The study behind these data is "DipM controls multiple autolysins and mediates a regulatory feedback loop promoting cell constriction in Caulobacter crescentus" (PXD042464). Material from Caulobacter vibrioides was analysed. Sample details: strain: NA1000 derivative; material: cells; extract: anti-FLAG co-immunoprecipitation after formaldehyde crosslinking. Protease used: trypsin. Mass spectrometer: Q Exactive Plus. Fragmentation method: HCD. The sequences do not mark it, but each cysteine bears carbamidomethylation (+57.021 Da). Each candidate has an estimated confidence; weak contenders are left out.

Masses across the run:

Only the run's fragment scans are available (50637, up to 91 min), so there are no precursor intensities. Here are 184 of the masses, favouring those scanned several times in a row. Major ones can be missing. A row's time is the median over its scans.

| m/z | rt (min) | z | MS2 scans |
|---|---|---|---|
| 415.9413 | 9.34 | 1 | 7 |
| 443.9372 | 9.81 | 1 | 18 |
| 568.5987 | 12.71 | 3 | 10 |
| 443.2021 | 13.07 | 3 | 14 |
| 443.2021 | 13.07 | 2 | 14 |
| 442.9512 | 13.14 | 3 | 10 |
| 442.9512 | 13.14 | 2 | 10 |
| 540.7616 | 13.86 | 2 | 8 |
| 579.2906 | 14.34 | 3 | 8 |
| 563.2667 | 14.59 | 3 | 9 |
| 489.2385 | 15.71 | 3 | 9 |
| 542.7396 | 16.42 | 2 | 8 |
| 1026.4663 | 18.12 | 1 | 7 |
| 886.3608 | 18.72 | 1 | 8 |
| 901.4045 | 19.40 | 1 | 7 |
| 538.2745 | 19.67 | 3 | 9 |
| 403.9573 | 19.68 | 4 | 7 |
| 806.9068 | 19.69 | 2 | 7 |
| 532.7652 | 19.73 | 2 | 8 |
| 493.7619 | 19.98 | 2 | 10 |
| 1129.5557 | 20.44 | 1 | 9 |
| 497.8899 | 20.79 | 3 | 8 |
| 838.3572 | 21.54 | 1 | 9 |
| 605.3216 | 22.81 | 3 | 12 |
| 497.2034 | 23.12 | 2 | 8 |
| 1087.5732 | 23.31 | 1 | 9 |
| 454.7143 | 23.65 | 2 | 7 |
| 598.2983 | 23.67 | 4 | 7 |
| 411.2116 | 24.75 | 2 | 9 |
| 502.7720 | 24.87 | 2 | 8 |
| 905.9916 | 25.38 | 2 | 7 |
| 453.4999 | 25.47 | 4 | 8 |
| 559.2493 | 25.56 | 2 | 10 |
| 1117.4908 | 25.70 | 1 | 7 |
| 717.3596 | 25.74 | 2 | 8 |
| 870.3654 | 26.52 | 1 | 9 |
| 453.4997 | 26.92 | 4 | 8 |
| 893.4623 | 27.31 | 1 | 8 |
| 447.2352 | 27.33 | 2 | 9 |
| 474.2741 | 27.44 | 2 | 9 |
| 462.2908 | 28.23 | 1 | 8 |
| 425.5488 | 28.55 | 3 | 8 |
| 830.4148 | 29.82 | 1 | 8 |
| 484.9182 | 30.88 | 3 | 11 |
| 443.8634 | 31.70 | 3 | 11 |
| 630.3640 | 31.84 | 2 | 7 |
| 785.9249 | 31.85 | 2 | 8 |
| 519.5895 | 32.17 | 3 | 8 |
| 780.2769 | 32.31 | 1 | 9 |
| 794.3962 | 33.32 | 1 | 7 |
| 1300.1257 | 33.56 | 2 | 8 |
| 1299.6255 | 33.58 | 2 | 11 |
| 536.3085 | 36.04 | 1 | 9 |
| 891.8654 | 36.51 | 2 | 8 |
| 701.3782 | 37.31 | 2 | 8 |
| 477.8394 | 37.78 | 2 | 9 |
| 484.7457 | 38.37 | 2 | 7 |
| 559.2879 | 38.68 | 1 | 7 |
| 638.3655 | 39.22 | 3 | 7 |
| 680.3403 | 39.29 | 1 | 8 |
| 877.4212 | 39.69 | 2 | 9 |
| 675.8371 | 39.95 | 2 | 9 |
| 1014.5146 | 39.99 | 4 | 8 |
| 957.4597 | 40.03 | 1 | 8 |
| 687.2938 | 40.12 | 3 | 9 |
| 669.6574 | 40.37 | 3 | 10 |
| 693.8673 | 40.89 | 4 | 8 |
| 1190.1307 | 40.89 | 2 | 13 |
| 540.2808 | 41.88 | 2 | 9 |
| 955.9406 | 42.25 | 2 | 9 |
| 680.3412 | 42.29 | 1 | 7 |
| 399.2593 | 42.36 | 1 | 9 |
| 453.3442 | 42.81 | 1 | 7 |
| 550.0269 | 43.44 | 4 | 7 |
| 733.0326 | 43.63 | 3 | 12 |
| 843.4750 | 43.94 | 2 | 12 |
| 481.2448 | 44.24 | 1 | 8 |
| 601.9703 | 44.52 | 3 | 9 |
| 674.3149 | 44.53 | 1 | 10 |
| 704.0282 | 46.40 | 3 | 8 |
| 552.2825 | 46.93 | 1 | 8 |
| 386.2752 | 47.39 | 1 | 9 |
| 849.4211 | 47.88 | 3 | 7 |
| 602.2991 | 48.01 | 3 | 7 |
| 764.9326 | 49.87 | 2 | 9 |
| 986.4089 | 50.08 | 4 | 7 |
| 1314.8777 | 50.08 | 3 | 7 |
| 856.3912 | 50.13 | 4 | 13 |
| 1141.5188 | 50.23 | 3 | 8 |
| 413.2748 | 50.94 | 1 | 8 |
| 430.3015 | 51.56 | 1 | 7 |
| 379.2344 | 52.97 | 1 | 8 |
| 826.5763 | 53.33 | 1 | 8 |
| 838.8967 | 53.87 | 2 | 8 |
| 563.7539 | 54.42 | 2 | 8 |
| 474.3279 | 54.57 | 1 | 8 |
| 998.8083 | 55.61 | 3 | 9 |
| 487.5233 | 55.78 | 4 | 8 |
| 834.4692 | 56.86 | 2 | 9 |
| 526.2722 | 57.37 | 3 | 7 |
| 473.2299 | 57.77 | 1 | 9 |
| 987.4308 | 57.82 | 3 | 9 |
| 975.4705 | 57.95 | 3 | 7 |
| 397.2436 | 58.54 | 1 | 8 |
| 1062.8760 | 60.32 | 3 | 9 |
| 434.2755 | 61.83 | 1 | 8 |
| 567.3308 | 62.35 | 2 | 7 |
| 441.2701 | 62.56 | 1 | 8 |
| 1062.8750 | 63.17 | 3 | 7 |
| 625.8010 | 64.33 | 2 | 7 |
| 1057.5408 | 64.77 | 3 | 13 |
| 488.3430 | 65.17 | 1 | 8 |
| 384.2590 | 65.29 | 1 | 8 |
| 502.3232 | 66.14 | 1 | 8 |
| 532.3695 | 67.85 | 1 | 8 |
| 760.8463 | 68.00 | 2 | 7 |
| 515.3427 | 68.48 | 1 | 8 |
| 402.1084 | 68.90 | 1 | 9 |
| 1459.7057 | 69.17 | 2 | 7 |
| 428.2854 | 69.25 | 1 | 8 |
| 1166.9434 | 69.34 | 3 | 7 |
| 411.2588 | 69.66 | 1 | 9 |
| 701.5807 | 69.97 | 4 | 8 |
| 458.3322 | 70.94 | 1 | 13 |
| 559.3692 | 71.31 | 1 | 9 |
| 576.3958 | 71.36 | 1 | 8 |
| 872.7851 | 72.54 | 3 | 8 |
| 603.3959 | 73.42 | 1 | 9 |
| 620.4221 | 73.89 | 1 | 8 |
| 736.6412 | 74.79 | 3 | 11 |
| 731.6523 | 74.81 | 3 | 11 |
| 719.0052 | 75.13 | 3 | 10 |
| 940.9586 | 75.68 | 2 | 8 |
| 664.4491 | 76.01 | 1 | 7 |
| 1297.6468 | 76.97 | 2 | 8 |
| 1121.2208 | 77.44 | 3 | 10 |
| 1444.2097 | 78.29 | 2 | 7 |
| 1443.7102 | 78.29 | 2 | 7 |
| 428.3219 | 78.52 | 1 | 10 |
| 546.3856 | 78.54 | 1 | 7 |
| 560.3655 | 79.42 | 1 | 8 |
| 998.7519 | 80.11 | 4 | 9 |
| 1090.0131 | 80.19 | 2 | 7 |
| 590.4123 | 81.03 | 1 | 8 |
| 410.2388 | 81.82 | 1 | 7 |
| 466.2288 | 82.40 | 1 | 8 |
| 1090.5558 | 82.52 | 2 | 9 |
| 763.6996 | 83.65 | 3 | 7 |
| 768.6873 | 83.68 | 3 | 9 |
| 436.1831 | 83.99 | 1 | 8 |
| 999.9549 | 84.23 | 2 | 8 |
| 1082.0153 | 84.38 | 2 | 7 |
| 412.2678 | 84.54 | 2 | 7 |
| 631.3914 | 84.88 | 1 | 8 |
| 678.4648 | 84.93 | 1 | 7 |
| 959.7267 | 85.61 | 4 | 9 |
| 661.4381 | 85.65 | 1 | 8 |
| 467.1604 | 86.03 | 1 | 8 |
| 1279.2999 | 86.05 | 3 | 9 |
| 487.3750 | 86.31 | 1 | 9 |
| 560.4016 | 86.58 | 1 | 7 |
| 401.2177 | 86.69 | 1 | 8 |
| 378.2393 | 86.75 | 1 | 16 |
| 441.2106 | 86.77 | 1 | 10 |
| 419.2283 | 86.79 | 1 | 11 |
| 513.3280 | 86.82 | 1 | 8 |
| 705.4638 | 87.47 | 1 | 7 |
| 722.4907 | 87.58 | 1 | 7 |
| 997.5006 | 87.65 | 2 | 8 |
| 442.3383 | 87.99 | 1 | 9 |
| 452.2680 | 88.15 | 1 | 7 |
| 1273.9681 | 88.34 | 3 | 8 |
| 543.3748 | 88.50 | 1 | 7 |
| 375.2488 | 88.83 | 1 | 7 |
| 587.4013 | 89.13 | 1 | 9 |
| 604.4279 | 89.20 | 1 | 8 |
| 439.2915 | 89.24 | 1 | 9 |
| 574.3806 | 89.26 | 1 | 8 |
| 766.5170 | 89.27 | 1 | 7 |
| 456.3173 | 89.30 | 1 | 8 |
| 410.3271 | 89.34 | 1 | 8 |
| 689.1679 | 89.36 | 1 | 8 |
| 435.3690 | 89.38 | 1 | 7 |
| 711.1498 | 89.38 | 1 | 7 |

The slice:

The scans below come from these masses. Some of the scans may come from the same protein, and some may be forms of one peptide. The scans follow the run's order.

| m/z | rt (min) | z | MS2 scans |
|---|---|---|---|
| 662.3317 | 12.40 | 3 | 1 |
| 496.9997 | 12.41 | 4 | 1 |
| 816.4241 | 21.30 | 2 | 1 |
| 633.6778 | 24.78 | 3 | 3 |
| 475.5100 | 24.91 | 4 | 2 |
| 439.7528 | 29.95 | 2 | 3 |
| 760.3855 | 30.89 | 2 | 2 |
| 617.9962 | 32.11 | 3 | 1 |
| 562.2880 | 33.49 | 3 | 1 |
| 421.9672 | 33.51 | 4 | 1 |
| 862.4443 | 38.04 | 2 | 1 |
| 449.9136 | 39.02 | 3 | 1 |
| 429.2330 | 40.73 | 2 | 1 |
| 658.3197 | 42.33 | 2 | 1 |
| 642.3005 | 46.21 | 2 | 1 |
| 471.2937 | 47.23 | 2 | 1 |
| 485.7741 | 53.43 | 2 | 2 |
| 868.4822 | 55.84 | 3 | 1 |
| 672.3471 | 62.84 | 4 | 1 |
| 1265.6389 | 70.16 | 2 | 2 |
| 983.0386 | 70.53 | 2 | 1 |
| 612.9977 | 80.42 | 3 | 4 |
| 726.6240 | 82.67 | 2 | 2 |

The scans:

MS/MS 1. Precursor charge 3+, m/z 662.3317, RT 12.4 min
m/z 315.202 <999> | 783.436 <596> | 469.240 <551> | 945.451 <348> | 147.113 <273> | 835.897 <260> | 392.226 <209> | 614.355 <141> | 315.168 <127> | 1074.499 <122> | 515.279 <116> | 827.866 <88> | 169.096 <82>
Assignment: KGTEVVDTDEQPGKADPAK (very likely)
From: Acetyl-CoA acetyltransferase (CCNA_00938, A0A0H3C4Z7)
Assigned peaks:
m/z 315.202 <999> y3 | 783.436 <596> y8 | 469.240 <551> internal-PGKAD | 945.451 <348> b9 | 147.113 <273> y1 | 835.897 <260> b16++ | 392.226 <209> y8++ | 614.355 <141> b6 | 315.168 <127> internal-KAD | 1074.499 <122> b10 | 515.279 <116> b5 | 827.866 <88> none | 169.096 <82> b2-NH3

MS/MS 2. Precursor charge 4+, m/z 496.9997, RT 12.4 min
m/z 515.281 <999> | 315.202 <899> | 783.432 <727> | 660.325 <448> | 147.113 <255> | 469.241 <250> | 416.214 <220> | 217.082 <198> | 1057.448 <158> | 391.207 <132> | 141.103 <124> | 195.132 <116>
Same neutral mass as scan 1, at another charge and at about the same time. Shared peaks include scan 1's b5, y1, y3 and y8.
Assignment: KGTEVVDTDEQPGKADPAK (very likely)
From: Acetyl-CoA acetyltransferase (CCNA_00938, A0A0H3C4Z7)
Assigned peaks:
m/z 515.281 <999> b5 | 315.202 <899> y3 | 783.432 <727> y8 | 660.325 <448> none | 147.113 <255> y1 | 469.241 <250> internal-PGKAD | 416.214 <220> b4 | 217.082 <198> internal-DT | 1057.448 <158> none | 391.207 <132> none | 141.103 <124> none | 195.132 <116> none

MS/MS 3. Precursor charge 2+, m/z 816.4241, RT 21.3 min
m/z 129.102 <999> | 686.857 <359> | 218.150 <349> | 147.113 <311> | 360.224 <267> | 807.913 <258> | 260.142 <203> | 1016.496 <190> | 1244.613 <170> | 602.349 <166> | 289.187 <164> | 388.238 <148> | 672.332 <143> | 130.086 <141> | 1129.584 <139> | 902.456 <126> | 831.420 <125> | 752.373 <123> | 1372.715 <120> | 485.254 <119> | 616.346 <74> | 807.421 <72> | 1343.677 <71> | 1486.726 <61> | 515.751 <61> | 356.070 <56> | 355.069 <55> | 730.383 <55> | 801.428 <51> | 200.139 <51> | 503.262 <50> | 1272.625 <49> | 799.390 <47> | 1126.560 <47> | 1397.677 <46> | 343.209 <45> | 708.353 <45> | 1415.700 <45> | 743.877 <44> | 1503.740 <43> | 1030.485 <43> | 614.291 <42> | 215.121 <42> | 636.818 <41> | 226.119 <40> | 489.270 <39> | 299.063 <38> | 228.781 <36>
Assignment: KMKDLNANDLEAAAK (near certain)
From: Large ribosomal subunit protein uL11 (rplK, B8H0P4)
Assigned peaks:
m/z 129.102 <999> y1-H2O | 686.857 <359> y13++ | 218.150 <349> y2 | 147.113 <311> y1 | 360.224 <267> y4 | 807.913 <258> precursor-NH3++ | 260.142 <203> b2 | 1016.496 <190> y10 | 1244.613 <170> y12 | 602.349 <166> y6 | 289.187 <164> y3 | 388.238 <148> b3 | 672.332 <143> b12++ | 130.086 <141> y1-NH3 | 1129.584 <139> y11 | 902.456 <126> y9 | 831.420 <125> y8 | 752.373 <123> y14++ | 1372.715 <120> y13 | 485.254 <119> b4-H2O | 616.346 <74> b5 | 807.421 <72> precursor-H2O++ | 1343.677 <71> b12 | 1486.726 <61> y14-NH3 | 515.751 <61> b9++ | 356.070 <56> none | 355.069 <55> none | 730.383 <55> b6 | 801.428 <51> b7 | 200.139 <51> y2-H2O | 503.262 <50> b4 | 1272.625 <49> b11 | 799.390 <47> none | 1126.560 <47> b10-NH3 | 1397.677 <46> b13-NH3 | 343.209 <45> none | 708.353 <45> none | 1415.700 <45> none | 743.877 <44> none | 1503.740 <43> y14 | 1030.485 <43> b9 | 614.291 <42> y12-NH3++ | 215.121 <42> none | 636.818 <41> b11++ | 226.119 <40> none | 489.270 <39> y5 | 299.063 <38> none | 228.781 <36> none

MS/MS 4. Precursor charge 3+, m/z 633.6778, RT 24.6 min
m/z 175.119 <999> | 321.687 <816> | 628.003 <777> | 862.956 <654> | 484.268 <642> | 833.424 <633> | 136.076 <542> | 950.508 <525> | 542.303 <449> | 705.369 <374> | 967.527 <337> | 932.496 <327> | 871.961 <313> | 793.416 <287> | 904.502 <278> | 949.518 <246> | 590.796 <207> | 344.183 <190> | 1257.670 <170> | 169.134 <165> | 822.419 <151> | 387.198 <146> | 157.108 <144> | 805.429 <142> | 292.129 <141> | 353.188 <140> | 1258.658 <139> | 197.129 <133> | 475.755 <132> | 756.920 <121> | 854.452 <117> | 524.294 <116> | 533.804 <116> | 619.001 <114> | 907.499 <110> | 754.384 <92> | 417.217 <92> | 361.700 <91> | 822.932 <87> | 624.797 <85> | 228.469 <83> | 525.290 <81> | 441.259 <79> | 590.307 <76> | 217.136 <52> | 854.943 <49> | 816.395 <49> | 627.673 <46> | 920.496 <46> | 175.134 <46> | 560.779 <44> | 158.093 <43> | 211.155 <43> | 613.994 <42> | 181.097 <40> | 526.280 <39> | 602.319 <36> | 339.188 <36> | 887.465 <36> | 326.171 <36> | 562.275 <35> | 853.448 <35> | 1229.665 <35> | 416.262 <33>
Assignment: RVGGATYQVPVEVRPDR (near certain)
From: Small ribosomal subunit protein uS7 (rpsG, B8H415)
Assigned peaks:
m/z 175.119 <999> y1 | 321.687 <816> y5++ | 628.003 <777> precursor-NH3+++ | 862.956 <654> b16++ | 484.268 <642> y8++ | 833.424 <633> b8 | 136.076 <542> Imm-Y | 950.508 <525> y8-NH3 | 542.303 <449> b6 | 705.369 <374> b7 | 967.527 <337> y8 | 932.496 <327> b9 | 871.961 <313> y16++ | 793.416 <287> none | 904.502 <278> a9 | 949.518 <246> y8-H2O | 590.796 <207> none | 344.183 <190> b7-H2O++ | 1257.670 <170> b12 | 169.134 <165> internal-VP-CO | 822.419 <151> y15++ | 387.198 <146> y3 | 157.108 <144> y1-H2O | 805.429 <142> a8 | 292.129 <141> internal-YQ | 353.188 <140> b7++ | 1258.658 <139> none | 197.129 <133> internal-VP | 475.755 <132> y8-NH3++ | 756.920 <121> b14++ | 854.452 <117> b16-NH3++ | 524.294 <116> b6-H2O | 533.804 <116> y9++ | 619.001 <114> none | 907.499 <110> none | 754.384 <92> y6-NH3 | 417.217 <92> b8++ | 361.700 <91> none | 822.932 <87> none | 624.797 <85> none | 228.469 <83> none | 525.290 <81> y4-H2O | 441.259 <79> b5 | 590.307 <76> none | 217.136 <52> none | 854.943 <49> none | 816.395 <49> b8-NH3 | 627.673 <46> precursor-H2O+++ | 920.496 <46> none | 175.134 <46> none | 560.779 <44> none | 158.093 <43> y1-NH3 | 211.155 <43> none | 613.994 <42> none | 181.097 <40> none | 526.280 <39> y4-NH3 | 602.319 <36> none | 339.188 <36> none | 887.465 <36> none | 326.171 <36> internal-PVE | 562.275 <35> none | 853.448 <35> y7-NH3 | 1229.665 <35> a12 | 416.262 <33> none

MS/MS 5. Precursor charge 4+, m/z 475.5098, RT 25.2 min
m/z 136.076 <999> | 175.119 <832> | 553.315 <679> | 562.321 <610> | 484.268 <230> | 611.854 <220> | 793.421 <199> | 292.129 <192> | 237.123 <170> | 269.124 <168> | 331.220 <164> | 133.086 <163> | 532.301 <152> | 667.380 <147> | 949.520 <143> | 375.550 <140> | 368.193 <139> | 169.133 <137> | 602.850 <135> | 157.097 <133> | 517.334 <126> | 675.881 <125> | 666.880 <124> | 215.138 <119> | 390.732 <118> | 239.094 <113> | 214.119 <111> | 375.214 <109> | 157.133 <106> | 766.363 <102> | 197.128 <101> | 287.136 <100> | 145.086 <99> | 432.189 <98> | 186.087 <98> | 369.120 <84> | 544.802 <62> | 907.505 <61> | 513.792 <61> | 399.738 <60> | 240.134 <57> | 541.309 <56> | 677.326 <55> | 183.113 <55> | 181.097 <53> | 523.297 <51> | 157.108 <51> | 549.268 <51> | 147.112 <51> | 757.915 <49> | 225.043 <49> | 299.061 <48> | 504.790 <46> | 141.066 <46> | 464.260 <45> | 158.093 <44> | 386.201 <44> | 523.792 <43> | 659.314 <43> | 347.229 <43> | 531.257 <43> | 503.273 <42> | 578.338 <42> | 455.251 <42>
Assignment: VGGATYQVPVEVRPDRR (near certain)
From: Small ribosomal subunit protein uS7 (rpsG, B8H415)
Assigned peaks:
m/z 136.076 <999> Imm-Y | 175.119 <832> y1 | 553.315 <679> y9-H2O++ | 562.321 <610> y9++ | 484.268 <230> none | 611.854 <220> y10++ | 793.421 <199> none | 292.129 <192> internal-YQ | 237.123 <170> none | 269.124 <168> none | 331.220 <164> y2 | 133.086 <163> none | 532.301 <152> none | 667.380 <147> y11-H2O++ M+1 | 949.520 <143> none | 375.550 <140> y9+++ M+1 | 368.193 <139> b5-H2O | 169.133 <137> internal-VP-CO | 602.850 <135> y10-H2O++ | 157.097 <133> b2 | 517.334 <126> none | 675.881 <125> y11++ | 666.880 <124> y11-H2O++ | 215.138 <119> none | 390.732 <118> y6-H2O++ | 239.094 <113> none | 214.119 <111> b3 | 375.214 <109> y9+++ | 157.133 <106> none | 766.363 <102> none | 197.128 <101> internal-VP | 287.136 <100> internal-GGAT | 145.086 <99> none | 432.189 <98> none | 186.087 <98> internal-GGA | 369.120 <84> none | 544.802 <62> none | 907.505 <61> none | 513.792 <61> y8++ | 399.738 <60> y6++ | 240.134 <57> none | 541.309 <56> none | 677.326 <55> b7 | 183.113 <55> none | 181.097 <53> none | 523.297 <51> none | 157.108 <51> y1-H2O | 549.268 <51> b6 | 147.112 <51> none | 757.915 <49> none | 225.043 <49> none | 299.061 <48> none | 504.790 <46> y8-H2O++ | 141.066 <46> none | 464.260 <45> y7++ | 158.093 <44> y1-NH3 | 386.201 <44> b5 | 523.792 <43> none | 659.314 <43> b7-H2O | 347.229 <43> none | 531.257 <43> b6-H2O | 503.273 <42> none | 578.338 <42> none | 455.251 <42> y7-H2O++

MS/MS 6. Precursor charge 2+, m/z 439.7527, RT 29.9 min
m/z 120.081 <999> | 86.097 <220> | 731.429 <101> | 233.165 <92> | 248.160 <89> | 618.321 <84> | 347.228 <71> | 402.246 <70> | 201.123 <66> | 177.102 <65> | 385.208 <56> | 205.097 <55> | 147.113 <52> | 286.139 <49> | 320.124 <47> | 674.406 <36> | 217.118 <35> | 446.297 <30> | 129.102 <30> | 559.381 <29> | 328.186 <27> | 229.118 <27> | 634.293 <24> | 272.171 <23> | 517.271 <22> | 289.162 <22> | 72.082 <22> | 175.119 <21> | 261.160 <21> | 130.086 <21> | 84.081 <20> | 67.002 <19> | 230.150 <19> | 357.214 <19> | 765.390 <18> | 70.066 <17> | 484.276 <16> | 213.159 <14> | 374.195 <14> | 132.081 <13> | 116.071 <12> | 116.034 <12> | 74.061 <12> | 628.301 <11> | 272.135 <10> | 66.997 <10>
Assignment: FGDLVVTK (near certain)
From: Small ribosomal subunit protein uS7 (rpsG, B8H415)
Assigned peaks:
m/z 120.081 <999> Imm-F | 86.097 <220> Imm-L/I | 731.429 <101> y7 | 233.165 <92> none | 248.160 <89> y2 | 618.321 <84> none | 347.228 <71> y3 | 402.246 <70> none | 201.123 <66> internal-VT | 177.102 <65> a2 | 385.208 <56> internal-GDLV | 205.097 <55> b2 | 147.113 <52> y1 | 286.139 <49> internal-GDL | 320.124 <47> b3 | 674.406 <36> y6 | 217.118 <35> none | 446.297 <30> y4 | 129.102 <30> y1-H2O | 559.381 <29> y5 | 328.186 <27> internal-DLV | 229.118 <27> internal-DL | 634.293 <24> none | 272.171 <23> none | 517.271 <22> none | 289.162 <22> none | 72.082 <22> Imm-V | 175.119 <21> none | 261.160 <21> none | 130.086 <21> y1-NH3 | 84.081 <20> Imm-K-NH3 | 67.002 <19> none | 230.150 <19> y2-H2O | 357.214 <19> y7-H2O++ | 765.390 <18> none | 70.066 <17> none | 484.276 <16> none | 213.159 <14> internal-LV | 374.195 <14> none | 132.081 <13> none | 116.071 <12> none | 116.034 <12> none | 74.061 <12> Imm-T | 628.301 <11> none | 272.135 <10> none | 66.997 <10> none
Likely also present: LFTDIGGR/2 at m/z 439.74, with y1 175.119, b2 261.160, y3 289.162, y4 402.246, y5 517.271, y6 618.321, y7 765.390

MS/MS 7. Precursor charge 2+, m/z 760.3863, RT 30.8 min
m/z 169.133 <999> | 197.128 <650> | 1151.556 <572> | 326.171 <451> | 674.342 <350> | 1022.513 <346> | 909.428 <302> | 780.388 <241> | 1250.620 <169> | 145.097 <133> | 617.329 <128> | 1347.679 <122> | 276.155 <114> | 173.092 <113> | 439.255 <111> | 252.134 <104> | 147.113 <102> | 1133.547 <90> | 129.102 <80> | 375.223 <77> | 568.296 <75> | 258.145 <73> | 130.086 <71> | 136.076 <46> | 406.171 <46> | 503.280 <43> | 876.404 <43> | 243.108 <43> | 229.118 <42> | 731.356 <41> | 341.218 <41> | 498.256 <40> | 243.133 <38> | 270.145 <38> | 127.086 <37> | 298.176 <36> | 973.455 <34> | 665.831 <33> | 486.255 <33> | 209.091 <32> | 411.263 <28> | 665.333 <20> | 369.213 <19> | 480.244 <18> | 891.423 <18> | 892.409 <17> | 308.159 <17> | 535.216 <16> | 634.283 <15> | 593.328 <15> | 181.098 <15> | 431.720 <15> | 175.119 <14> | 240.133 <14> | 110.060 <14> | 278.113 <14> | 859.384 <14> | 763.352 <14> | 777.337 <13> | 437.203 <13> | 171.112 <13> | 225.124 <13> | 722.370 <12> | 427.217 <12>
Assignment: ATPVELEYNQVEK (near certain)
From: Transcription termination/antitermination protein NusG (nusG, A0A0H3CCY8)
Assigned peaks:
m/z 169.133 <999> internal-PV-CO | 197.128 <650> internal-PV | 1151.556 <572> y9 | 326.171 <451> internal-PVE | 674.342 <350> y11++ | 1022.513 <346> y8 | 909.428 <302> y7 | 780.388 <241> y6 | 1250.620 <169> y10 | 145.097 <133> a2 | 617.329 <128> y5 | 1347.679 <122> y11 | 276.155 <114> y2 | 173.092 <113> b2 | 439.255 <111> internal-PVEL | 252.134 <104> b3-H2O | 147.113 <102> y1 | 1133.547 <90> y9-H2O | 129.102 <80> y1-H2O | 375.223 <77> y3 | 568.296 <75> internal-PVELE | 258.145 <73> y2-H2O | 130.086 <71> y1-NH3 | 136.076 <46> Imm-Y | 406.171 <46> internal-YNQ | 503.280 <43> y4 | 876.404 <43> none | 243.108 <43> internal-NQ | 229.118 <42> internal-VE | 731.356 <41> internal-PVELEY | 341.218 <41> a4 | 498.256 <40> b5 | 243.133 <38> internal-EL | 270.145 <38> b3 | 127.086 <37> none | 298.176 <36> internal-TPV | 973.455 <34> none | 665.831 <33> y11-NH3++ | 486.255 <33> y4-NH3 | 209.091 <32> none | 411.263 <28> none | 665.333 <20> y11-H2O++ | 369.213 <19> b4 | 480.244 <18> b5-H2O | 891.423 <18> y7-H2O | 892.409 <17> y7-NH3 | 308.159 <17> internal-PVE-H2O | 535.216 <16> internal-EYNQ | 634.283 <15> none | 593.328 <15> b6-H2O | 181.098 <15> none | 431.720 <15> none | 175.119 <14> none | 240.133 <14> none | 110.060 <14> none | 278.113 <14> internal-YN | 859.384 <14> none | 763.352 <14> none | 777.337 <13> none | 437.203 <13> none | 171.112 <13> none | 225.124 <13> internal-EL-H2O | 722.370 <12> b7-H2O | 427.217 <12> internal-TPVE

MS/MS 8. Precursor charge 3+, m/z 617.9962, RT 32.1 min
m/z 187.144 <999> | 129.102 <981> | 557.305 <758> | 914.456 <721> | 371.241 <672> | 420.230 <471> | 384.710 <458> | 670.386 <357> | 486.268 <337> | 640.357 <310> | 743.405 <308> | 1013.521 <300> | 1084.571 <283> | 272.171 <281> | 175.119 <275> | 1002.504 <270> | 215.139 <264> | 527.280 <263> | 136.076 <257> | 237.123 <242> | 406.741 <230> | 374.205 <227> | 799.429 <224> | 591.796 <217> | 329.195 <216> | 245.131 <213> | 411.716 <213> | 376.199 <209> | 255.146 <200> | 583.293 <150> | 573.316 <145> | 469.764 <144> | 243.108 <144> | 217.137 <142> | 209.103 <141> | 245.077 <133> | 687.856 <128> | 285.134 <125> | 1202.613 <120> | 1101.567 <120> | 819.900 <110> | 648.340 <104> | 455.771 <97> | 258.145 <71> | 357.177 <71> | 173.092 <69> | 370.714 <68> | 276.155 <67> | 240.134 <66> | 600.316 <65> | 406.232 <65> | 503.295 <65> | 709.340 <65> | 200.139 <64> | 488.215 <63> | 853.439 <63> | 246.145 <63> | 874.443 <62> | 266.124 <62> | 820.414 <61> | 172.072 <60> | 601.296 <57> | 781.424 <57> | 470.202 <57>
Assignment: KQVFHQAVDELADVPR (near certain)
From: Organic solvent resistance transport system Ttg2D protein (CCNA_03807, A0A0H3CD94)
Assigned peaks:
m/z 187.144 <999> none | 129.102 <981> none | 557.305 <758> y5 | 914.456 <721> y8 | 371.241 <672> y3 | 420.230 <471> b7++ | 384.710 <458> b6++ | 670.386 <357> y6 | 486.268 <337> y4 | 640.357 <310> b5 | 743.405 <308> none | 1013.521 <300> y9 | 1084.571 <283> y10 | 272.171 <281> y2 | 175.119 <275> y1 | 1002.504 <270> none | 215.139 <264> none | 527.280 <263> b9++ | 136.076 <257> none | 237.123 <242> none | 406.741 <230> none | 374.205 <227> none | 799.429 <224> y7 | 591.796 <217> b10++ | 329.195 <216> none | 245.131 <213> none | 411.716 <213> b7-NH3++ | 376.199 <209> b6-NH3++ | 255.146 <200> y2-NH3 | 583.293 <150> b10-NH3++ | 573.316 <145> none | 469.764 <144> b8++ | 243.108 <144> none | 217.137 <142> none | 209.103 <141> none | 245.077 <133> internal-DE | 687.856 <128> none | 285.134 <125> internal-FH | 1202.613 <120> none | 1101.567 <120> none | 819.900 <110> none | 648.340 <104> b11++ | 455.771 <97> none | 258.145 <71> none | 357.177 <71> none | 173.092 <69> none | 370.714 <68> none | 276.155 <67> none | 240.134 <66> b2-NH3 | 600.316 <65> none | 406.232 <65> none | 503.295 <65> b4 | 709.340 <65> none | 200.139 <64> none | 488.215 <63> none | 853.439 <63> y15-H2O++ | 246.145 <63> none | 874.443 <62> none | 266.124 <62> internal-HQ | 820.414 <61> none | 172.072 <60> none | 601.296 <57> none | 781.424 <57> y7-H2O | 470.202 <57> none

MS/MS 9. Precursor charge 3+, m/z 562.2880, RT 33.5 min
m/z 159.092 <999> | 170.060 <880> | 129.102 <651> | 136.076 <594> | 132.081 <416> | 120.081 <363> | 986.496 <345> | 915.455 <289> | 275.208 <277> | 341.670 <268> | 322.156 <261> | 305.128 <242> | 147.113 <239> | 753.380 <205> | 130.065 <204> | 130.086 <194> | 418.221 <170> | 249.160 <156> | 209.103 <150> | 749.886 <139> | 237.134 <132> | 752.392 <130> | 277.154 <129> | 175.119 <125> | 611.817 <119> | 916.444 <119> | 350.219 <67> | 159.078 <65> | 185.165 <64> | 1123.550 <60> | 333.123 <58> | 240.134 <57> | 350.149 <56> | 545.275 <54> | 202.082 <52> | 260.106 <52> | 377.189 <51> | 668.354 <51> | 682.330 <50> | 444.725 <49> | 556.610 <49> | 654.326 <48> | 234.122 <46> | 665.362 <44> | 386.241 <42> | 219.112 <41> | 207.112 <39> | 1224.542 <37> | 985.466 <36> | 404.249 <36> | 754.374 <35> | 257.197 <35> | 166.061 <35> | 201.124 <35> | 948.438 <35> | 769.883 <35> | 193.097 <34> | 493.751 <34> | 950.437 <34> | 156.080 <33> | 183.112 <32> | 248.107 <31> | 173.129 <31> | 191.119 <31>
Assignment: WYIVHAYSNFEKK (near certain)
From: Transcription termination/antitermination protein NusG (nusG, A0A0H3CCY8)
Assigned peaks:
m/z 159.092 <999> Imm-W | 170.060 <880> none | 129.102 <651> y1-H2O | 136.076 <594> Imm-Y | 132.081 <416> none | 120.081 <363> Imm-F | 986.496 <345> y8 | 915.455 <289> y7 | 275.208 <277> y2 | 341.670 <268> none | 322.156 <261> a2 | 305.128 <242> none | 147.113 <239> y1 | 753.380 <205> none | 130.065 <204> none | 130.086 <194> y1-NH3 | 418.221 <170> none | 249.160 <156> internal-YI-CO | 209.103 <150> internal-HA | 749.886 <139> y12++ | 237.134 <132> internal-VH | 752.392 <130> y6 | 277.154 <129> internal-YI | 175.119 <125> none | 611.817 <119> y10++ | 916.444 <119> none | 350.219 <67> internal-IVH | 159.078 <65> none | 185.165 <64> none | 1123.550 <60> y9 | 333.123 <58> none | 240.134 <57> none | 350.149 <56> b2 | 545.275 <54> none | 202.082 <52> internal-SN | 260.106 <52> none | 377.189 <51> none | 668.354 <51> y11++ | 682.330 <50> none | 444.725 <49> none | 556.610 <49> precursor-NH3+++ | 654.326 <48> none | 234.122 <46> none | 665.362 <44> y5 | 386.241 <42> y3-H2O | 219.112 <41> none | 207.112 <39> none | 1224.542 <37> none | 985.466 <36> none | 404.249 <36> y3 | 754.374 <35> none | 257.197 <35> y2-H2O | 166.061 <35> none | 201.124 <35> none | 948.438 <35> none | 769.883 <35> b12++ | 193.097 <34> none | 493.751 <34> y8++ | 950.437 <34> none | 156.080 <33> none | 183.112 <32> none | 248.107 <31> none | 173.129 <31> none | 191.119 <31> none

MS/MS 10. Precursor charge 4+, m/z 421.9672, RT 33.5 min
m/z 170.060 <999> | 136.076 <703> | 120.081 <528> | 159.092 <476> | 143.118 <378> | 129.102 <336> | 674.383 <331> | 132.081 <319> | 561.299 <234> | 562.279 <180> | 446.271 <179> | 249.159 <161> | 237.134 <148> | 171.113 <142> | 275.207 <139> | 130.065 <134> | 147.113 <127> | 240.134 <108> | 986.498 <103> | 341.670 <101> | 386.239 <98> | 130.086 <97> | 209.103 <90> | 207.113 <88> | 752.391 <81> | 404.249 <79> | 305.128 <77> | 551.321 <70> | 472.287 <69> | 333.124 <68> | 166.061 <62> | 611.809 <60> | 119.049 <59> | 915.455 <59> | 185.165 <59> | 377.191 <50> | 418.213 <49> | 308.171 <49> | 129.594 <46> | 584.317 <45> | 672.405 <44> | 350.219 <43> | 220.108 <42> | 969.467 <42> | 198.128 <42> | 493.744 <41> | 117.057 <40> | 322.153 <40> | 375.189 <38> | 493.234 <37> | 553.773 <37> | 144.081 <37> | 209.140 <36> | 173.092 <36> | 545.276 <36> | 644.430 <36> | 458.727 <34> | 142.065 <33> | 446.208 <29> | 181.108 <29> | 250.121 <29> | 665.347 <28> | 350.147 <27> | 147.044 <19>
The same neutral mass as scan 9, in a different charge state and at about the same time. Recurring here: scan 9's y1, y2, y3, y6, y7, y8, y8++ and y10++.
Assignment: WYIVHAYSNFEKK (near certain)
From: Transcription termination/antitermination protein NusG (nusG, A0A0H3CCY8)
Assigned peaks:
m/z 170.060 <999> none | 136.076 <703> Imm-Y | 120.081 <528> Imm-F | 159.092 <476> Imm-W | 143.118 <378> none | 129.102 <336> y1-H2O | 674.383 <331> none | 132.081 <319> none | 561.299 <234> none | 562.279 <180> y9++ | 446.271 <179> none | 249.159 <161> none | 237.134 <148> none | 171.113 <142> none | 275.207 <139> y2 | 130.065 <134> none | 147.113 <127> y1 | 240.134 <108> none | 986.498 <103> y8 | 341.670 <101> none | 386.239 <98> y3-H2O | 130.086 <97> y1-NH3 | 209.103 <90> none | 207.113 <88> none | 752.391 <81> y6 | 404.249 <79> y3 | 305.128 <77> none | 551.321 <70> y4 | 472.287 <69> none | 333.124 <68> none | 166.061 <62> none | 611.809 <60> y10++ | 119.049 <59> none | 915.455 <59> y7 | 185.165 <59> none | 377.191 <50> none | 418.213 <49> none | 308.171 <49> internal-VHA | 129.594 <46> y2-NH3++ | 584.317 <45> none | 672.405 <44> none | 350.219 <43> internal-IVH | 220.108 <42> none | 969.467 <42> y8-NH3 | 198.128 <42> none | 493.744 <41> y8++ | 117.057 <40> none | 322.153 <40> a2 | 375.189 <38> y9+++ | 493.234 <37> none | 553.773 <37> y9-NH3++ | 144.081 <37> none | 209.140 <36> none | 173.092 <36> none | 545.276 <36> none | 644.430 <36> none | 458.727 <34> none | 142.065 <33> none | 446.208 <29> none | 181.108 <29> none | 250.121 <29> none | 665.347 <28> none | 350.147 <27> b2 | 147.044 <19> none

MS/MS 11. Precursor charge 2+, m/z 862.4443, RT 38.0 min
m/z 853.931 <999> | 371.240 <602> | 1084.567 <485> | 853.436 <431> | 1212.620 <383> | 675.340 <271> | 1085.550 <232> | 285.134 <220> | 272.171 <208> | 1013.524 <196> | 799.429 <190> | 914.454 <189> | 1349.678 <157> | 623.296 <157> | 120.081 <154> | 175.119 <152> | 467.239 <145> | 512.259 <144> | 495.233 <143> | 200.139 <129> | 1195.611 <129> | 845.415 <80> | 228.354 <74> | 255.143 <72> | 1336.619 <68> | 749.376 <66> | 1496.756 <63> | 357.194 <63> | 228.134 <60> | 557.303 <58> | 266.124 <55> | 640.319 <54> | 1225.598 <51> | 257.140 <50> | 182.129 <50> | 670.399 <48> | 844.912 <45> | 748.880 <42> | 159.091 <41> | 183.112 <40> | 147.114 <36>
Against scan 8, the neutral mass is about 128.09 Da lighter. The peaks in common include that scan's y1, y2, y3, y5, y7, y8, y9 and y10. Moved by the same mass: that scan's b5 to 512.259 (b4 here).
Assignment: QVFHQAVDELADVPR (near certain)
From: Organic solvent resistance transport system Ttg2D protein (CCNA_03807, A0A0H3CD94)
Assigned peaks:
m/z 853.931 <999> precursor-NH3++ | 371.240 <602> y3 | 1084.567 <485> y10 | 853.436 <431> precursor-H2O++ | 1212.620 <383> y11 | 675.340 <271> y12++ | 1085.550 <232> none | 285.134 <220> internal-FH | 272.171 <208> y2 | 1013.524 <196> y9 | 799.429 <190> y7 | 914.454 <189> y8 | 1349.678 <157> y12 | 623.296 <157> b5-NH3 | 120.081 <154> Imm-F | 175.119 <152> y1 | 467.239 <145> none | 512.259 <144> b4 | 495.233 <143> b4-NH3 | 200.139 <129> a2 | 1195.611 <129> none | 845.415 <80> none | 228.354 <74> none | 255.143 <72> y2-NH3 | 1336.619 <68> b12-NH3 | 749.376 <66> y13++ M+1 | 1496.756 <63> y13 | 357.194 <63> b3-H2O | 228.134 <60> b2 | 557.303 <58> y5 | 266.124 <55> internal-HQ | 640.319 <54> b5 | 1225.598 <51> none | 257.140 <50> internal-FH-CO | 182.129 <50> none | 670.399 <48> none | 844.912 <45> none | 748.880 <42> y13++ | 159.091 <41> none | 183.112 <40> none | 147.114 <36> none

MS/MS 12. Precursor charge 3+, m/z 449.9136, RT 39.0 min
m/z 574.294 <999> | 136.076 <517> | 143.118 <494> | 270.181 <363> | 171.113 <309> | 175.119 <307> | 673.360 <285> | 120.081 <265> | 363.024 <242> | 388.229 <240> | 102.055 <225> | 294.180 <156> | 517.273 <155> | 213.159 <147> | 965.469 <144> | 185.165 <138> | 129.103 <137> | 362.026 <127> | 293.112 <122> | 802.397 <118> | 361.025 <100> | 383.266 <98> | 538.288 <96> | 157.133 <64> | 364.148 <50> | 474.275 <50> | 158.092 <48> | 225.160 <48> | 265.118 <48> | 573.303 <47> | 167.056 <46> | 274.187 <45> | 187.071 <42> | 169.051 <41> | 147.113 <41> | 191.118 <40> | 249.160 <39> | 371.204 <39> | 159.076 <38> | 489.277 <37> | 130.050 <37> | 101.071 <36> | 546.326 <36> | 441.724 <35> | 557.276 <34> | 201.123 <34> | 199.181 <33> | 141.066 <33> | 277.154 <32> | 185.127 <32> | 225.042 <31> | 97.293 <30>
Assignment: AVVLYEVGENVR (near certain)
From: Transcription termination/antitermination protein NusG (nusG, A0A0H3CCY8)
Assigned peaks:
m/z 574.294 <999> y5 | 136.076 <517> Imm-Y | 143.118 <494> a2 | 270.181 <363> b3 | 171.113 <309> b2 | 175.119 <307> y1 | 673.360 <285> y6 | 120.081 <265> none | 363.024 <242> none | 388.229 <240> y3 | 102.055 <225> Imm-E | 294.180 <156> none | 517.273 <155> y4 | 213.159 <147> internal-VL | 965.469 <144> y8 | 185.165 <138> internal-VL-CO | 129.103 <137> none | 362.026 <127> none | 293.112 <122> internal-YE | 802.397 <118> none | 361.025 <100> none | 383.266 <98> b4 | 538.288 <96> none | 157.133 <64> none | 364.148 <50> none | 474.275 <50> none | 158.092 <48> y1-NH3 | 225.160 <48> none | 265.118 <48> internal-YE-CO | 573.303 <47> none | 167.056 <46> none | 274.187 <45> y2 | 187.071 <42> internal-GE | 169.051 <41> none | 147.113 <41> none | 191.118 <40> none | 249.160 <39> internal-LY-CO | 371.204 <39> y3-NH3 | 159.076 <38> internal-GE-CO | 489.277 <37> none | 130.050 <37> none | 101.071 <36> none | 546.326 <36> b5 | 441.724 <35> none | 557.276 <34> none | 201.123 <34> none | 199.181 <33> none | 141.066 <33> none | 277.154 <32> internal-LY | 185.127 <32> none | 225.042 <31> none | 97.293 <30> none

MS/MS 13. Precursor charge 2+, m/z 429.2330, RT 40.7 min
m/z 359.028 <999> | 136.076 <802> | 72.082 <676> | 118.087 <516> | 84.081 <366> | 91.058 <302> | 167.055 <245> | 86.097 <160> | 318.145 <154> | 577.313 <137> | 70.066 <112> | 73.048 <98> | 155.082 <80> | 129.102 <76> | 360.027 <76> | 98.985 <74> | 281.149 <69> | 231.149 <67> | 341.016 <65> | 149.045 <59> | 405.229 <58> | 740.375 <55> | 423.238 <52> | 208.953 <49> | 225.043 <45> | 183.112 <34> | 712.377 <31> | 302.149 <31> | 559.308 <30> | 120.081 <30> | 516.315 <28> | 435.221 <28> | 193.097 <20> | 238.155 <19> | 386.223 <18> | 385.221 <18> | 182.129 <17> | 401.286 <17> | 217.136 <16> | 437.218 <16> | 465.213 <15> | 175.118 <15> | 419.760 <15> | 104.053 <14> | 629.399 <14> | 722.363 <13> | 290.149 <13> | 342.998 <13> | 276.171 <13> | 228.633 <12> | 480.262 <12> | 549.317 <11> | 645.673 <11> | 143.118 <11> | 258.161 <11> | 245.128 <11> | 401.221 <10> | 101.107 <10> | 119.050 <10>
Assignment: KFFPGYV (very likely)
From: Transcription termination/antitermination protein NusG (nusG, A0A0H3CCY8)
Assigned peaks:
m/z 359.028 <999> none | 136.076 <802> Imm-Y | 72.082 <676> Imm-V | 118.087 <516> y1 | 84.081 <366> Imm-K-NH3 | 91.058 <302> none | 167.055 <245> none | 86.097 <160> none | 318.145 <154> internal-PGY | 577.313 <137> b5 | 70.066 <112> Imm-P | 73.048 <98> none | 155.082 <80> internal-PG | 129.102 <76> none | 360.027 <76> none | 98.985 <74> none | 281.149 <69> y2 | 231.149 <67> none | 341.016 <65> none | 149.045 <59> none | 405.229 <58> b3-H2O | 740.375 <55> b6 | 423.238 <52> b3 | 208.953 <49> none | 225.043 <45> none | 183.112 <34> none | 712.377 <31> a6 | 302.149 <31> internal-FPG | 559.308 <30> none | 120.081 <30> Imm-F | 516.315 <28> none | 435.221 <28> y4 | 193.097 <20> none | 238.155 <19> none | 386.223 <18> none | 385.221 <18> none | 182.129 <17> none | 401.286 <17> none | 217.136 <16> none | 437.218 <16> none | 465.213 <15> internal-FPGY | 175.118 <15> none | 419.760 <15> none | 104.053 <14> none | 629.399 <14> none | 722.363 <13> b6-H2O | 290.149 <13> none | 342.998 <13> none | 276.171 <13> b2 | 228.633 <12> none | 480.262 <12> none | 549.317 <11> a5 | 645.673 <11> none | 143.118 <11> none | 258.161 <11> b2-H2O | 245.128 <11> internal-FP | 401.221 <10> none | 101.107 <10> a1 | 119.050 <10> none

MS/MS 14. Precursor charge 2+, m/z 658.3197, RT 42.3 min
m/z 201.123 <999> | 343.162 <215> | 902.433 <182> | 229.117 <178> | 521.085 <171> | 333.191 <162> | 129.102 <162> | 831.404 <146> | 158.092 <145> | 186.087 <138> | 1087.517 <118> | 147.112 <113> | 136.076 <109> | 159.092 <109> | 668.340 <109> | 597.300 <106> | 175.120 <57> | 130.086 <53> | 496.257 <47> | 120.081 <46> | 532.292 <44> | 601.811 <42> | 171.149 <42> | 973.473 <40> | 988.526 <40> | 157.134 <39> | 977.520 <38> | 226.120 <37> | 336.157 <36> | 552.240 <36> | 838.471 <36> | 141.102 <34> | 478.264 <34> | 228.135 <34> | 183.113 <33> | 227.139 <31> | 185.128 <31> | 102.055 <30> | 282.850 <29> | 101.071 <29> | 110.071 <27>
Assignment: DINAAYATYWK (near certain)
From: ABC-type sulfate transport system, periplasmic component (CCNA_00288, A0A0H3C475)
Assigned peaks:
m/z 201.123 <999> a2 | 343.162 <215> b3 | 902.433 <182> y7 | 229.117 <178> b2 | 521.085 <171> none | 333.191 <162> y2 | 129.102 <162> y1-H2O | 831.404 <146> y6 | 158.092 <145> internal-NA-CO | 186.087 <138> internal-NA | 1087.517 <118> y9 | 147.112 <113> y1 | 136.076 <109> Imm-Y | 159.092 <109> Imm-W | 668.340 <109> y5 | 597.300 <106> y4 | 175.120 <57> none | 130.086 <53> y1-NH3 | 496.257 <47> y3 | 120.081 <46> none | 532.292 <44> none | 601.811 <42> none | 171.149 <42> none | 973.473 <40> y8 | 988.526 <40> none | 157.134 <39> none | 977.520 <38> none | 226.120 <37> none | 336.157 <36> internal-YAT | 552.240 <36> none | 838.471 <36> none | 141.102 <34> none | 478.264 <34> none | 228.135 <34> internal-IN | 183.113 <33> none | 227.139 <31> none | 185.128 <31> none | 102.055 <30> none | 282.850 <29> none | 101.071 <29> none | 110.071 <27> none

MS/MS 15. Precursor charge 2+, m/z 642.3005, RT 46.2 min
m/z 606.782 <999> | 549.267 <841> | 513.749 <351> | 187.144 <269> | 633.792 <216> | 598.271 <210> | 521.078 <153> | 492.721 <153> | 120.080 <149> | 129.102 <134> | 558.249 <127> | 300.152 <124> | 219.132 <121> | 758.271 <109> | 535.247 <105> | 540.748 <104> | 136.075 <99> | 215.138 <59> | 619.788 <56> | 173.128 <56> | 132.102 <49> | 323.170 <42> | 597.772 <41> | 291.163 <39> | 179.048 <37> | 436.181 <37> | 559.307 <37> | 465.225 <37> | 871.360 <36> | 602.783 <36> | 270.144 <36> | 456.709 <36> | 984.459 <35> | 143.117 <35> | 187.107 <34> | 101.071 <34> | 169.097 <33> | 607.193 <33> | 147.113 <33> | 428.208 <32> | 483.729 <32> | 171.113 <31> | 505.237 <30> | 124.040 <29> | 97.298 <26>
Assignment: no confident match

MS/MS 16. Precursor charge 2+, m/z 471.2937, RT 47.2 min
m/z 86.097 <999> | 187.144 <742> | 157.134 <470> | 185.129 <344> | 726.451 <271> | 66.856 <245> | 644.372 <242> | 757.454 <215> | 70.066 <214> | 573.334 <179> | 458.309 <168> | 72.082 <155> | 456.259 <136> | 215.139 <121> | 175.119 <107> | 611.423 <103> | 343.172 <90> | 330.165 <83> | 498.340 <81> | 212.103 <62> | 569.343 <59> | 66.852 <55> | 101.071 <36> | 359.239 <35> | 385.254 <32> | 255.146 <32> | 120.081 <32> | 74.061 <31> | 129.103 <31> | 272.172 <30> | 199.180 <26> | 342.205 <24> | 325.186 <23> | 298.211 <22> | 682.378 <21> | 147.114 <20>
Assignment: ALLADVLAR (near certain)
From: Glycosyl hydrolase (CCNA_02102, A0A0H3C8Z0)
Assigned peaks:
m/z 86.097 <999> Imm-L/I | 187.144 <742> none | 157.134 <470> a2 | 185.129 <344> b2 | 726.451 <271> none | 66.856 <245> none | 644.372 <242> y6 | 757.454 <215> y7 | 70.066 <214> none | 573.334 <179> y5 | 458.309 <168> y4 | 72.082 <155> Imm-V | 456.259 <136> none | 215.139 <121> none | 175.119 <107> y1 | 611.423 <103> none | 343.172 <90> none | 330.165 <83> none | 498.340 <81> none | 212.103 <62> none | 569.343 <59> none | 66.852 <55> none | 101.071 <36> none | 359.239 <35> y3 | 385.254 <32> none | 255.146 <32> none | 120.081 <32> none | 74.061 <31> none | 129.103 <31> none | 272.172 <30> none | 199.180 <26> none | 342.205 <24> none | 325.186 <23> none | 298.211 <22> b3 | 682.378 <21> none | 147.114 <20> none
Likely also present: TIDLIIPR/2 at m/z 470.80, with b2 215.139, y2 272.172, b3 330.165, y3 385.254, y4 498.340, y5 611.423, y6 726.451

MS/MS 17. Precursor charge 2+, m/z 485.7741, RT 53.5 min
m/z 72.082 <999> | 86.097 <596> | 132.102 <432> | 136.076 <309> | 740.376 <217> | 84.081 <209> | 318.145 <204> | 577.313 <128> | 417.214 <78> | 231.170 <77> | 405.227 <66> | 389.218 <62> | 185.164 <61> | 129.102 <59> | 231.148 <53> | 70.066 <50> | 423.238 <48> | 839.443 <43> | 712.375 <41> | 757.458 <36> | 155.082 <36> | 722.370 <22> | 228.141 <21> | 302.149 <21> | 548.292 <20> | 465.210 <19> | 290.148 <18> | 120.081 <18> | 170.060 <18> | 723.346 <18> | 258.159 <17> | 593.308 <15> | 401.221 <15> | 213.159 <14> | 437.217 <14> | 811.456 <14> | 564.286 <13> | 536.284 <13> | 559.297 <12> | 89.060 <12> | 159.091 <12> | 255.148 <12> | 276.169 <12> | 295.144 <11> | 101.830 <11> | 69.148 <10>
Relative to scan 13, the neutral mass is about 113.08 Da heavier. Shared peaks include scan 13's b2, b3, b5 and b6. Moved by the same mass: scan 13's y1 to 231.170 (y2 here).
Assignment: KFFPGYVL (near certain)
From: Transcription termination/antitermination protein NusG (nusG, A0A0H3CCY8)
Assigned peaks:
m/z 72.082 <999> Imm-V | 86.097 <596> Imm-L/I | 132.102 <432> y1 | 136.076 <309> Imm-Y | 740.376 <217> b6 | 84.081 <209> Imm-K-NH3 | 318.145 <204> internal-PGY | 577.313 <128> b5 | 417.214 <78> internal-PGYV | 231.170 <77> y2 | 405.227 <66> b3-H2O | 389.218 <62> none | 185.164 <61> none | 129.102 <59> none | 231.148 <53> none | 70.066 <50> Imm-P | 423.238 <48> b3 | 839.443 <43> b7 | 712.375 <41> none | 757.458 <36> none | 155.082 <36> internal-PG | 722.370 <22> b6-H2O | 228.141 <21> none | 302.149 <21> internal-FPG | 548.292 <20> none | 465.210 <19> internal-FPGY | 290.148 <18> none | 120.081 <18> Imm-F | 170.060 <18> none | 723.346 <18> b6-NH3 | 258.159 <17> b2-H2O | 593.308 <15> none | 401.221 <15> none | 213.159 <14> y2-H2O | 437.217 <14> none | 811.456 <14> none | 564.286 <13> none | 536.284 <13> none | 559.297 <12> b5-H2O | 89.060 <12> none | 159.091 <12> none | 255.148 <12> none | 276.169 <12> b2 | 295.144 <11> internal-FF | 101.830 <11> none | 69.148 <10> none

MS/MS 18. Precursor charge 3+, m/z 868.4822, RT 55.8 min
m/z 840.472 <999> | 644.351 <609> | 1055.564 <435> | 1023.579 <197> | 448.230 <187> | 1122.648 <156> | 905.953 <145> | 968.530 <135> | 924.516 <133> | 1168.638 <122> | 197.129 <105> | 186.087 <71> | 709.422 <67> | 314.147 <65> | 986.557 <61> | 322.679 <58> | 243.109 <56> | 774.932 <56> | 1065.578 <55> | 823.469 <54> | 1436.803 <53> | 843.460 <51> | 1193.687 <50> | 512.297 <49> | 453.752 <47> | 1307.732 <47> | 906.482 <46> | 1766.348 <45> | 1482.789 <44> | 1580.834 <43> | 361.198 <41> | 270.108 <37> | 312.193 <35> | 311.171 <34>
Assignment: KPGDVIVNTVVAGGQLSQPVPVSWR (near certain)
From: Organic solvent resistance transport system Ttg2D protein (CCNA_03807, A0A0H3CD94)
Assigned peaks:
m/z 840.472 <999> y7 | 644.351 <609> y5 | 1055.564 <435> y9 | 1023.579 <197> b10 | 448.230 <187> y3 | 1122.648 <156> b11 | 905.953 <145> none | 968.530 <135> y8 | 924.516 <133> b9 | 1168.638 <122> y10 | 197.129 <105> internal-PV | 186.087 <71> internal-GQ | 709.422 <67> b7 | 314.147 <65> internal-AGGQ | 986.557 <61> none | 322.679 <58> y5++ | 243.109 <56> internal-GGQ | 774.932 <56> b16++ | 1065.578 <55> none | 823.469 <54> b8 | 1436.803 <53> none | 843.460 <51> none | 1193.687 <50> b12 | 512.297 <49> b10++ | 453.752 <47> b9-H2O++ | 1307.732 <47> b14 | 906.482 <46> none | 1766.348 <45> none | 1482.789 <44> none | 1580.834 <43> y15 | 361.198 <41> y2 | 270.108 <37> internal-PGD | 312.193 <35> none | 311.171 <34> none

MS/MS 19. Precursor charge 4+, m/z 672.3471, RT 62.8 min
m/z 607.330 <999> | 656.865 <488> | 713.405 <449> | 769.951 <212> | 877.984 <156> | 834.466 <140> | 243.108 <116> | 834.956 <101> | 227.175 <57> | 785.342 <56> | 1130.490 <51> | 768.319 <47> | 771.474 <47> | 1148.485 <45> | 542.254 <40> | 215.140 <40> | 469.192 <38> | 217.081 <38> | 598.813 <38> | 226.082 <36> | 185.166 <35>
Assignment: NQGLEENFSEILVPTEDVVEIRR (very likely)
From: Transcription termination/antitermination protein NusG (nusG, A0A0H3CCY8)
Assigned peaks:
m/z 607.330 <999> y10++ | 656.865 <488> y11++ | 713.405 <449> y12++ | 769.951 <212> y13++ | 877.984 <156> y15++ | 834.466 <140> y14++ | 243.108 <116> b2 | 834.956 <101> none | 227.175 <57> internal-IL | 785.342 <56> b7 | 1130.490 <51> none | 768.319 <47> b7-NH3 | 771.474 <47> y6 | 1148.485 <45> b10 | 542.254 <40> b5 | 215.140 <40> none | 469.192 <38> none | 217.081 <38> internal-SE | 598.813 <38> y10-NH3++ | 226.082 <36> b2-NH3 | 185.166 <35> none

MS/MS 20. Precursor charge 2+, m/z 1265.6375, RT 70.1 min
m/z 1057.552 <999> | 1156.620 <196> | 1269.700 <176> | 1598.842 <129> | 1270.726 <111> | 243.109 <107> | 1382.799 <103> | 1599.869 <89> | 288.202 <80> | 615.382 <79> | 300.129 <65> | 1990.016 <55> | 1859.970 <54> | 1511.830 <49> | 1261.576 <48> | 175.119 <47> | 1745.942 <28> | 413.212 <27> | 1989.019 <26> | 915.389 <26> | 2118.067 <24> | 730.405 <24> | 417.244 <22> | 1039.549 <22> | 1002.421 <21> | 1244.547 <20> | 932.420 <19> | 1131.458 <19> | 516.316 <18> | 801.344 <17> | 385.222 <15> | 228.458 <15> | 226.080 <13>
Assignment: NQGLEENFSEILVPTEDVVEIR (near certain)
From: Transcription termination/antitermination protein NusG (nusG, A0A0H3CCY8)
Assigned peaks:
m/z 1057.552 <999> y9 | 1156.620 <196> y10 | 1269.700 <176> y11 | 1598.842 <129> y14 | 1270.726 <111> none | 243.109 <107> b2 | 1382.799 <103> y12 | 1599.869 <89> none | 288.202 <80> y2 | 615.382 <79> y5 | 300.129 <65> b3 | 1990.016 <55> y17 M+1 | 1859.970 <54> y16 | 1511.830 <49> y13 | 1261.576 <48> b11 | 175.119 <47> y1 | 1745.942 <28> y15 | 413.212 <27> b4 | 1989.019 <26> y17 | 915.389 <26> b8-NH3 | 2118.067 <24> y18 | 730.405 <24> y6 | 417.244 <22> y3 | 1039.549 <22> y9-H2O | 1002.421 <21> b9-NH3 | 1244.547 <20> b11-NH3 | 932.420 <19> b8 | 1131.458 <19> b10-NH3 | 516.316 <18> y4 | 801.344 <17> none | 385.222 <15> a4 | 228.458 <15> none | 226.080 <13> b2-NH3

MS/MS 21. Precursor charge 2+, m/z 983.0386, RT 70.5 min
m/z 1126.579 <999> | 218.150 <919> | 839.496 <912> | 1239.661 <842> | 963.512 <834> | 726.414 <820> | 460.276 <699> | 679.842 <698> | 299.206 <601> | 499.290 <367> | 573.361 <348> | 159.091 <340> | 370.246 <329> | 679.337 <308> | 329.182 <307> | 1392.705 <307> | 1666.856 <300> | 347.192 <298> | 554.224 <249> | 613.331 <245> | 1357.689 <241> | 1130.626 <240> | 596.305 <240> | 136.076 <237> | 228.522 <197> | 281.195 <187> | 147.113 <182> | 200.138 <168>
Assignment: KAVAENIIYGAFDILEAK (near certain)
From: Small ribosomal subunit protein uS7 (rpsG, B8H415)
Assigned peaks:
m/z 1126.579 <999> y10 | 218.150 <919> y2 | 839.496 <912> b8 | 1239.661 <842> y11 | 963.512 <834> y9 | 726.414 <820> b7 | 460.276 <699> y4 | 679.842 <698> none | 299.206 <601> b3 | 499.290 <367> b5 | 573.361 <348> y5 | 159.091 <340> none | 370.246 <329> b4 | 679.337 <308> none | 329.182 <307> y3-H2O | 1392.705 <307> b13 | 1666.856 <300> y15 | 347.192 <298> y3 | 554.224 <249> none | 613.331 <245> b6 | 1357.689 <241> none | 1130.626 <240> b11 | 596.305 <240> b6-NH3 | 136.076 <237> Imm-Y | 228.522 <197> none | 281.195 <187> b3-H2O | 147.113 <182> y1 | 200.138 <168> b2

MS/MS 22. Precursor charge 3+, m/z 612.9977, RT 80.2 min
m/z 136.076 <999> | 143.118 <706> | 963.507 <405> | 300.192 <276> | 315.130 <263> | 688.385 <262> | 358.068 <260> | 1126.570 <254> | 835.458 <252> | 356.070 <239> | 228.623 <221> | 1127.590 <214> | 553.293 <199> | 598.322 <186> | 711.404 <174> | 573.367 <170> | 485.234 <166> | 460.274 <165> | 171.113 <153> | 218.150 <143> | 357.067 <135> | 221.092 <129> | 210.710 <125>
Compared with scan 21, this peptide measures about 128.09 Da lighter. Recurring here: scan 21's y2, y4, y5, y9 and y10. Shifted by that mass: scan 21's b3 to 171.113 (b2 here), b6 to 485.234 (b5 here), b7 to 598.322 (b6 here), b8 to 711.404 (b7 here).
Assignment: AVAENIIYGAFDILEAK (near certain)
From: Small ribosomal subunit protein uS7 (rpsG, B8H415)
Assigned peaks:
m/z 136.076 <999> Imm-Y | 143.118 <706> a2 | 963.507 <405> y9 | 300.192 <276> none | 315.130 <263> internal-AEN | 688.385 <262> y6 | 358.068 <260> none | 1126.570 <254> y10 | 835.458 <252> y7 | 356.070 <239> none | 228.623 <221> none | 1127.590 <214> none | 553.293 <199> none | 598.322 <186> b6 | 711.404 <174> b7 | 573.367 <170> y5 | 485.234 <166> b5 | 460.274 <165> y4 | 171.113 <153> b2 | 218.150 <143> y2 | 357.067 <135> none | 221.092 <129> internal-YG | 210.710 <125> none

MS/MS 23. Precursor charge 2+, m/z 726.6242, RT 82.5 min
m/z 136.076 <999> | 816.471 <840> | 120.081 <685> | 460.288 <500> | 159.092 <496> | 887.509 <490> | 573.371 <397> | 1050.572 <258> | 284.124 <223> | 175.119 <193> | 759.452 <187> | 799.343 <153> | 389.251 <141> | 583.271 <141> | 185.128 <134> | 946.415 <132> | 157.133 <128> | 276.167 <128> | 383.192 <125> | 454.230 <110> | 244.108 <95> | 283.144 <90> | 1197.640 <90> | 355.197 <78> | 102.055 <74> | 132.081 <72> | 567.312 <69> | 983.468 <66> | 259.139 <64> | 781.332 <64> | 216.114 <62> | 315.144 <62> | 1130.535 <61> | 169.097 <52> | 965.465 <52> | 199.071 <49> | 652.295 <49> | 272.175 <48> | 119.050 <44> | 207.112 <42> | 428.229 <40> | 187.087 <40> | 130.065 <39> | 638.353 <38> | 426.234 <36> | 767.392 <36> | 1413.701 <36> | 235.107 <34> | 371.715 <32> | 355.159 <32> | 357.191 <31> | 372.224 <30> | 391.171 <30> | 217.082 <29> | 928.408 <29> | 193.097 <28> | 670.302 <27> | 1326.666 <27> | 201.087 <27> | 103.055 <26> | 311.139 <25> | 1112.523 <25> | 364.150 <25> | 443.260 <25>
Assignment: no peptide assigned

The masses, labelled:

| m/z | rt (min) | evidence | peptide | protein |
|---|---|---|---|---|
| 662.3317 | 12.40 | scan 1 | KGTEVVDTDEQPGKADPAK | Acetyl-CoA acetyltransferase (A0A0H3C4Z7) |
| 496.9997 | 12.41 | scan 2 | KGTEVVDTDEQPGKADPAK | Acetyl-CoA acetyltransferase (A0A0H3C4Z7) |
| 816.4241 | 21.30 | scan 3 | KMKDLNANDLEAAAK | rplK |
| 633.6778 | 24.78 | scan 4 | RVGGATYQVPVEVRPDR | rpsG |
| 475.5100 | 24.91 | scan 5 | VGGATYQVPVEVRPDRR | rpsG |
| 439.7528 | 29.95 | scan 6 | FGDLVVTK | rpsG |
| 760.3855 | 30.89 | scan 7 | ATPVELEYNQVEK | nusG |
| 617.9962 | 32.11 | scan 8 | KQVFHQAVDELADVPR | Organic solvent resistance transport system Ttg2D protein (A0A0H3CD94) |
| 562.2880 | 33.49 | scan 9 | WYIVHAYSNFEKK | nusG |
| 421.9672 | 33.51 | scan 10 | WYIVHAYSNFEKK | nusG |
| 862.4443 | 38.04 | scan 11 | QVFHQAVDELADVPR | Organic solvent resistance transport system Ttg2D protein (A0A0H3CD94) |
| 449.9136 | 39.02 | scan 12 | AVVLYEVGENVR | nusG |
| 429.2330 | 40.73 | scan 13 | KFFPGYV | nusG |
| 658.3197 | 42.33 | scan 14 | DINAAYATYWK | ABC-type sulfate transport system, periplasmic component (A0A0H3C475) |
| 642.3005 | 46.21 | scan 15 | unlabelled | - |
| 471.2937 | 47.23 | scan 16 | ALLADVLAR | Glycosyl hydrolase (A0A0H3C8Z0) |
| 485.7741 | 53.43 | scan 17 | KFFPGYVL | nusG |
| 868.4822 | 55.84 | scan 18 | KPGDVIVNTVVAGGQLSQPVPVSWR | Organic solvent resistance transport system Ttg2D protein (A0A0H3CD94) |
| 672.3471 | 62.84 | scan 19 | NQGLEENFSEILVPTEDVVEIRR | nusG |
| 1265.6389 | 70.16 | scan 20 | NQGLEENFSEILVPTEDVVEIR | nusG |
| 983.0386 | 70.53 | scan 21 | KAVAENIIYGAFDILEAK | rpsG |
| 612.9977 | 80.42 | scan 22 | AVAENIIYGAFDILEAK | rpsG |
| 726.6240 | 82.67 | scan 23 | unlabelled | - |

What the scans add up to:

- Scans 4, 5, 6, 21 and 22: 5 peptides of Small ribosomal subunit protein uS7 (rpsG, B8H415). These scans cover residues 18-25, 36-53 and 80-97 of its 157 residues.
- Scans 7, 9, 10, 12, 13, 17, 19 and 20: 7 peptides of Transcription termination/antitermination protein NusG (nusG, A0A0H3CCY8). These scans cover residues 13-25, 36-58, 67-74, 127-138 and 171-183 of its 185 residues.
- Scans 8, 11 and 18: 3 peptides of Organic solvent resistance transport system Ttg2D protein (CCNA_03807, A0A0H3CD94). These scans cover residues 73-88 and 142-166 of its 220 residues.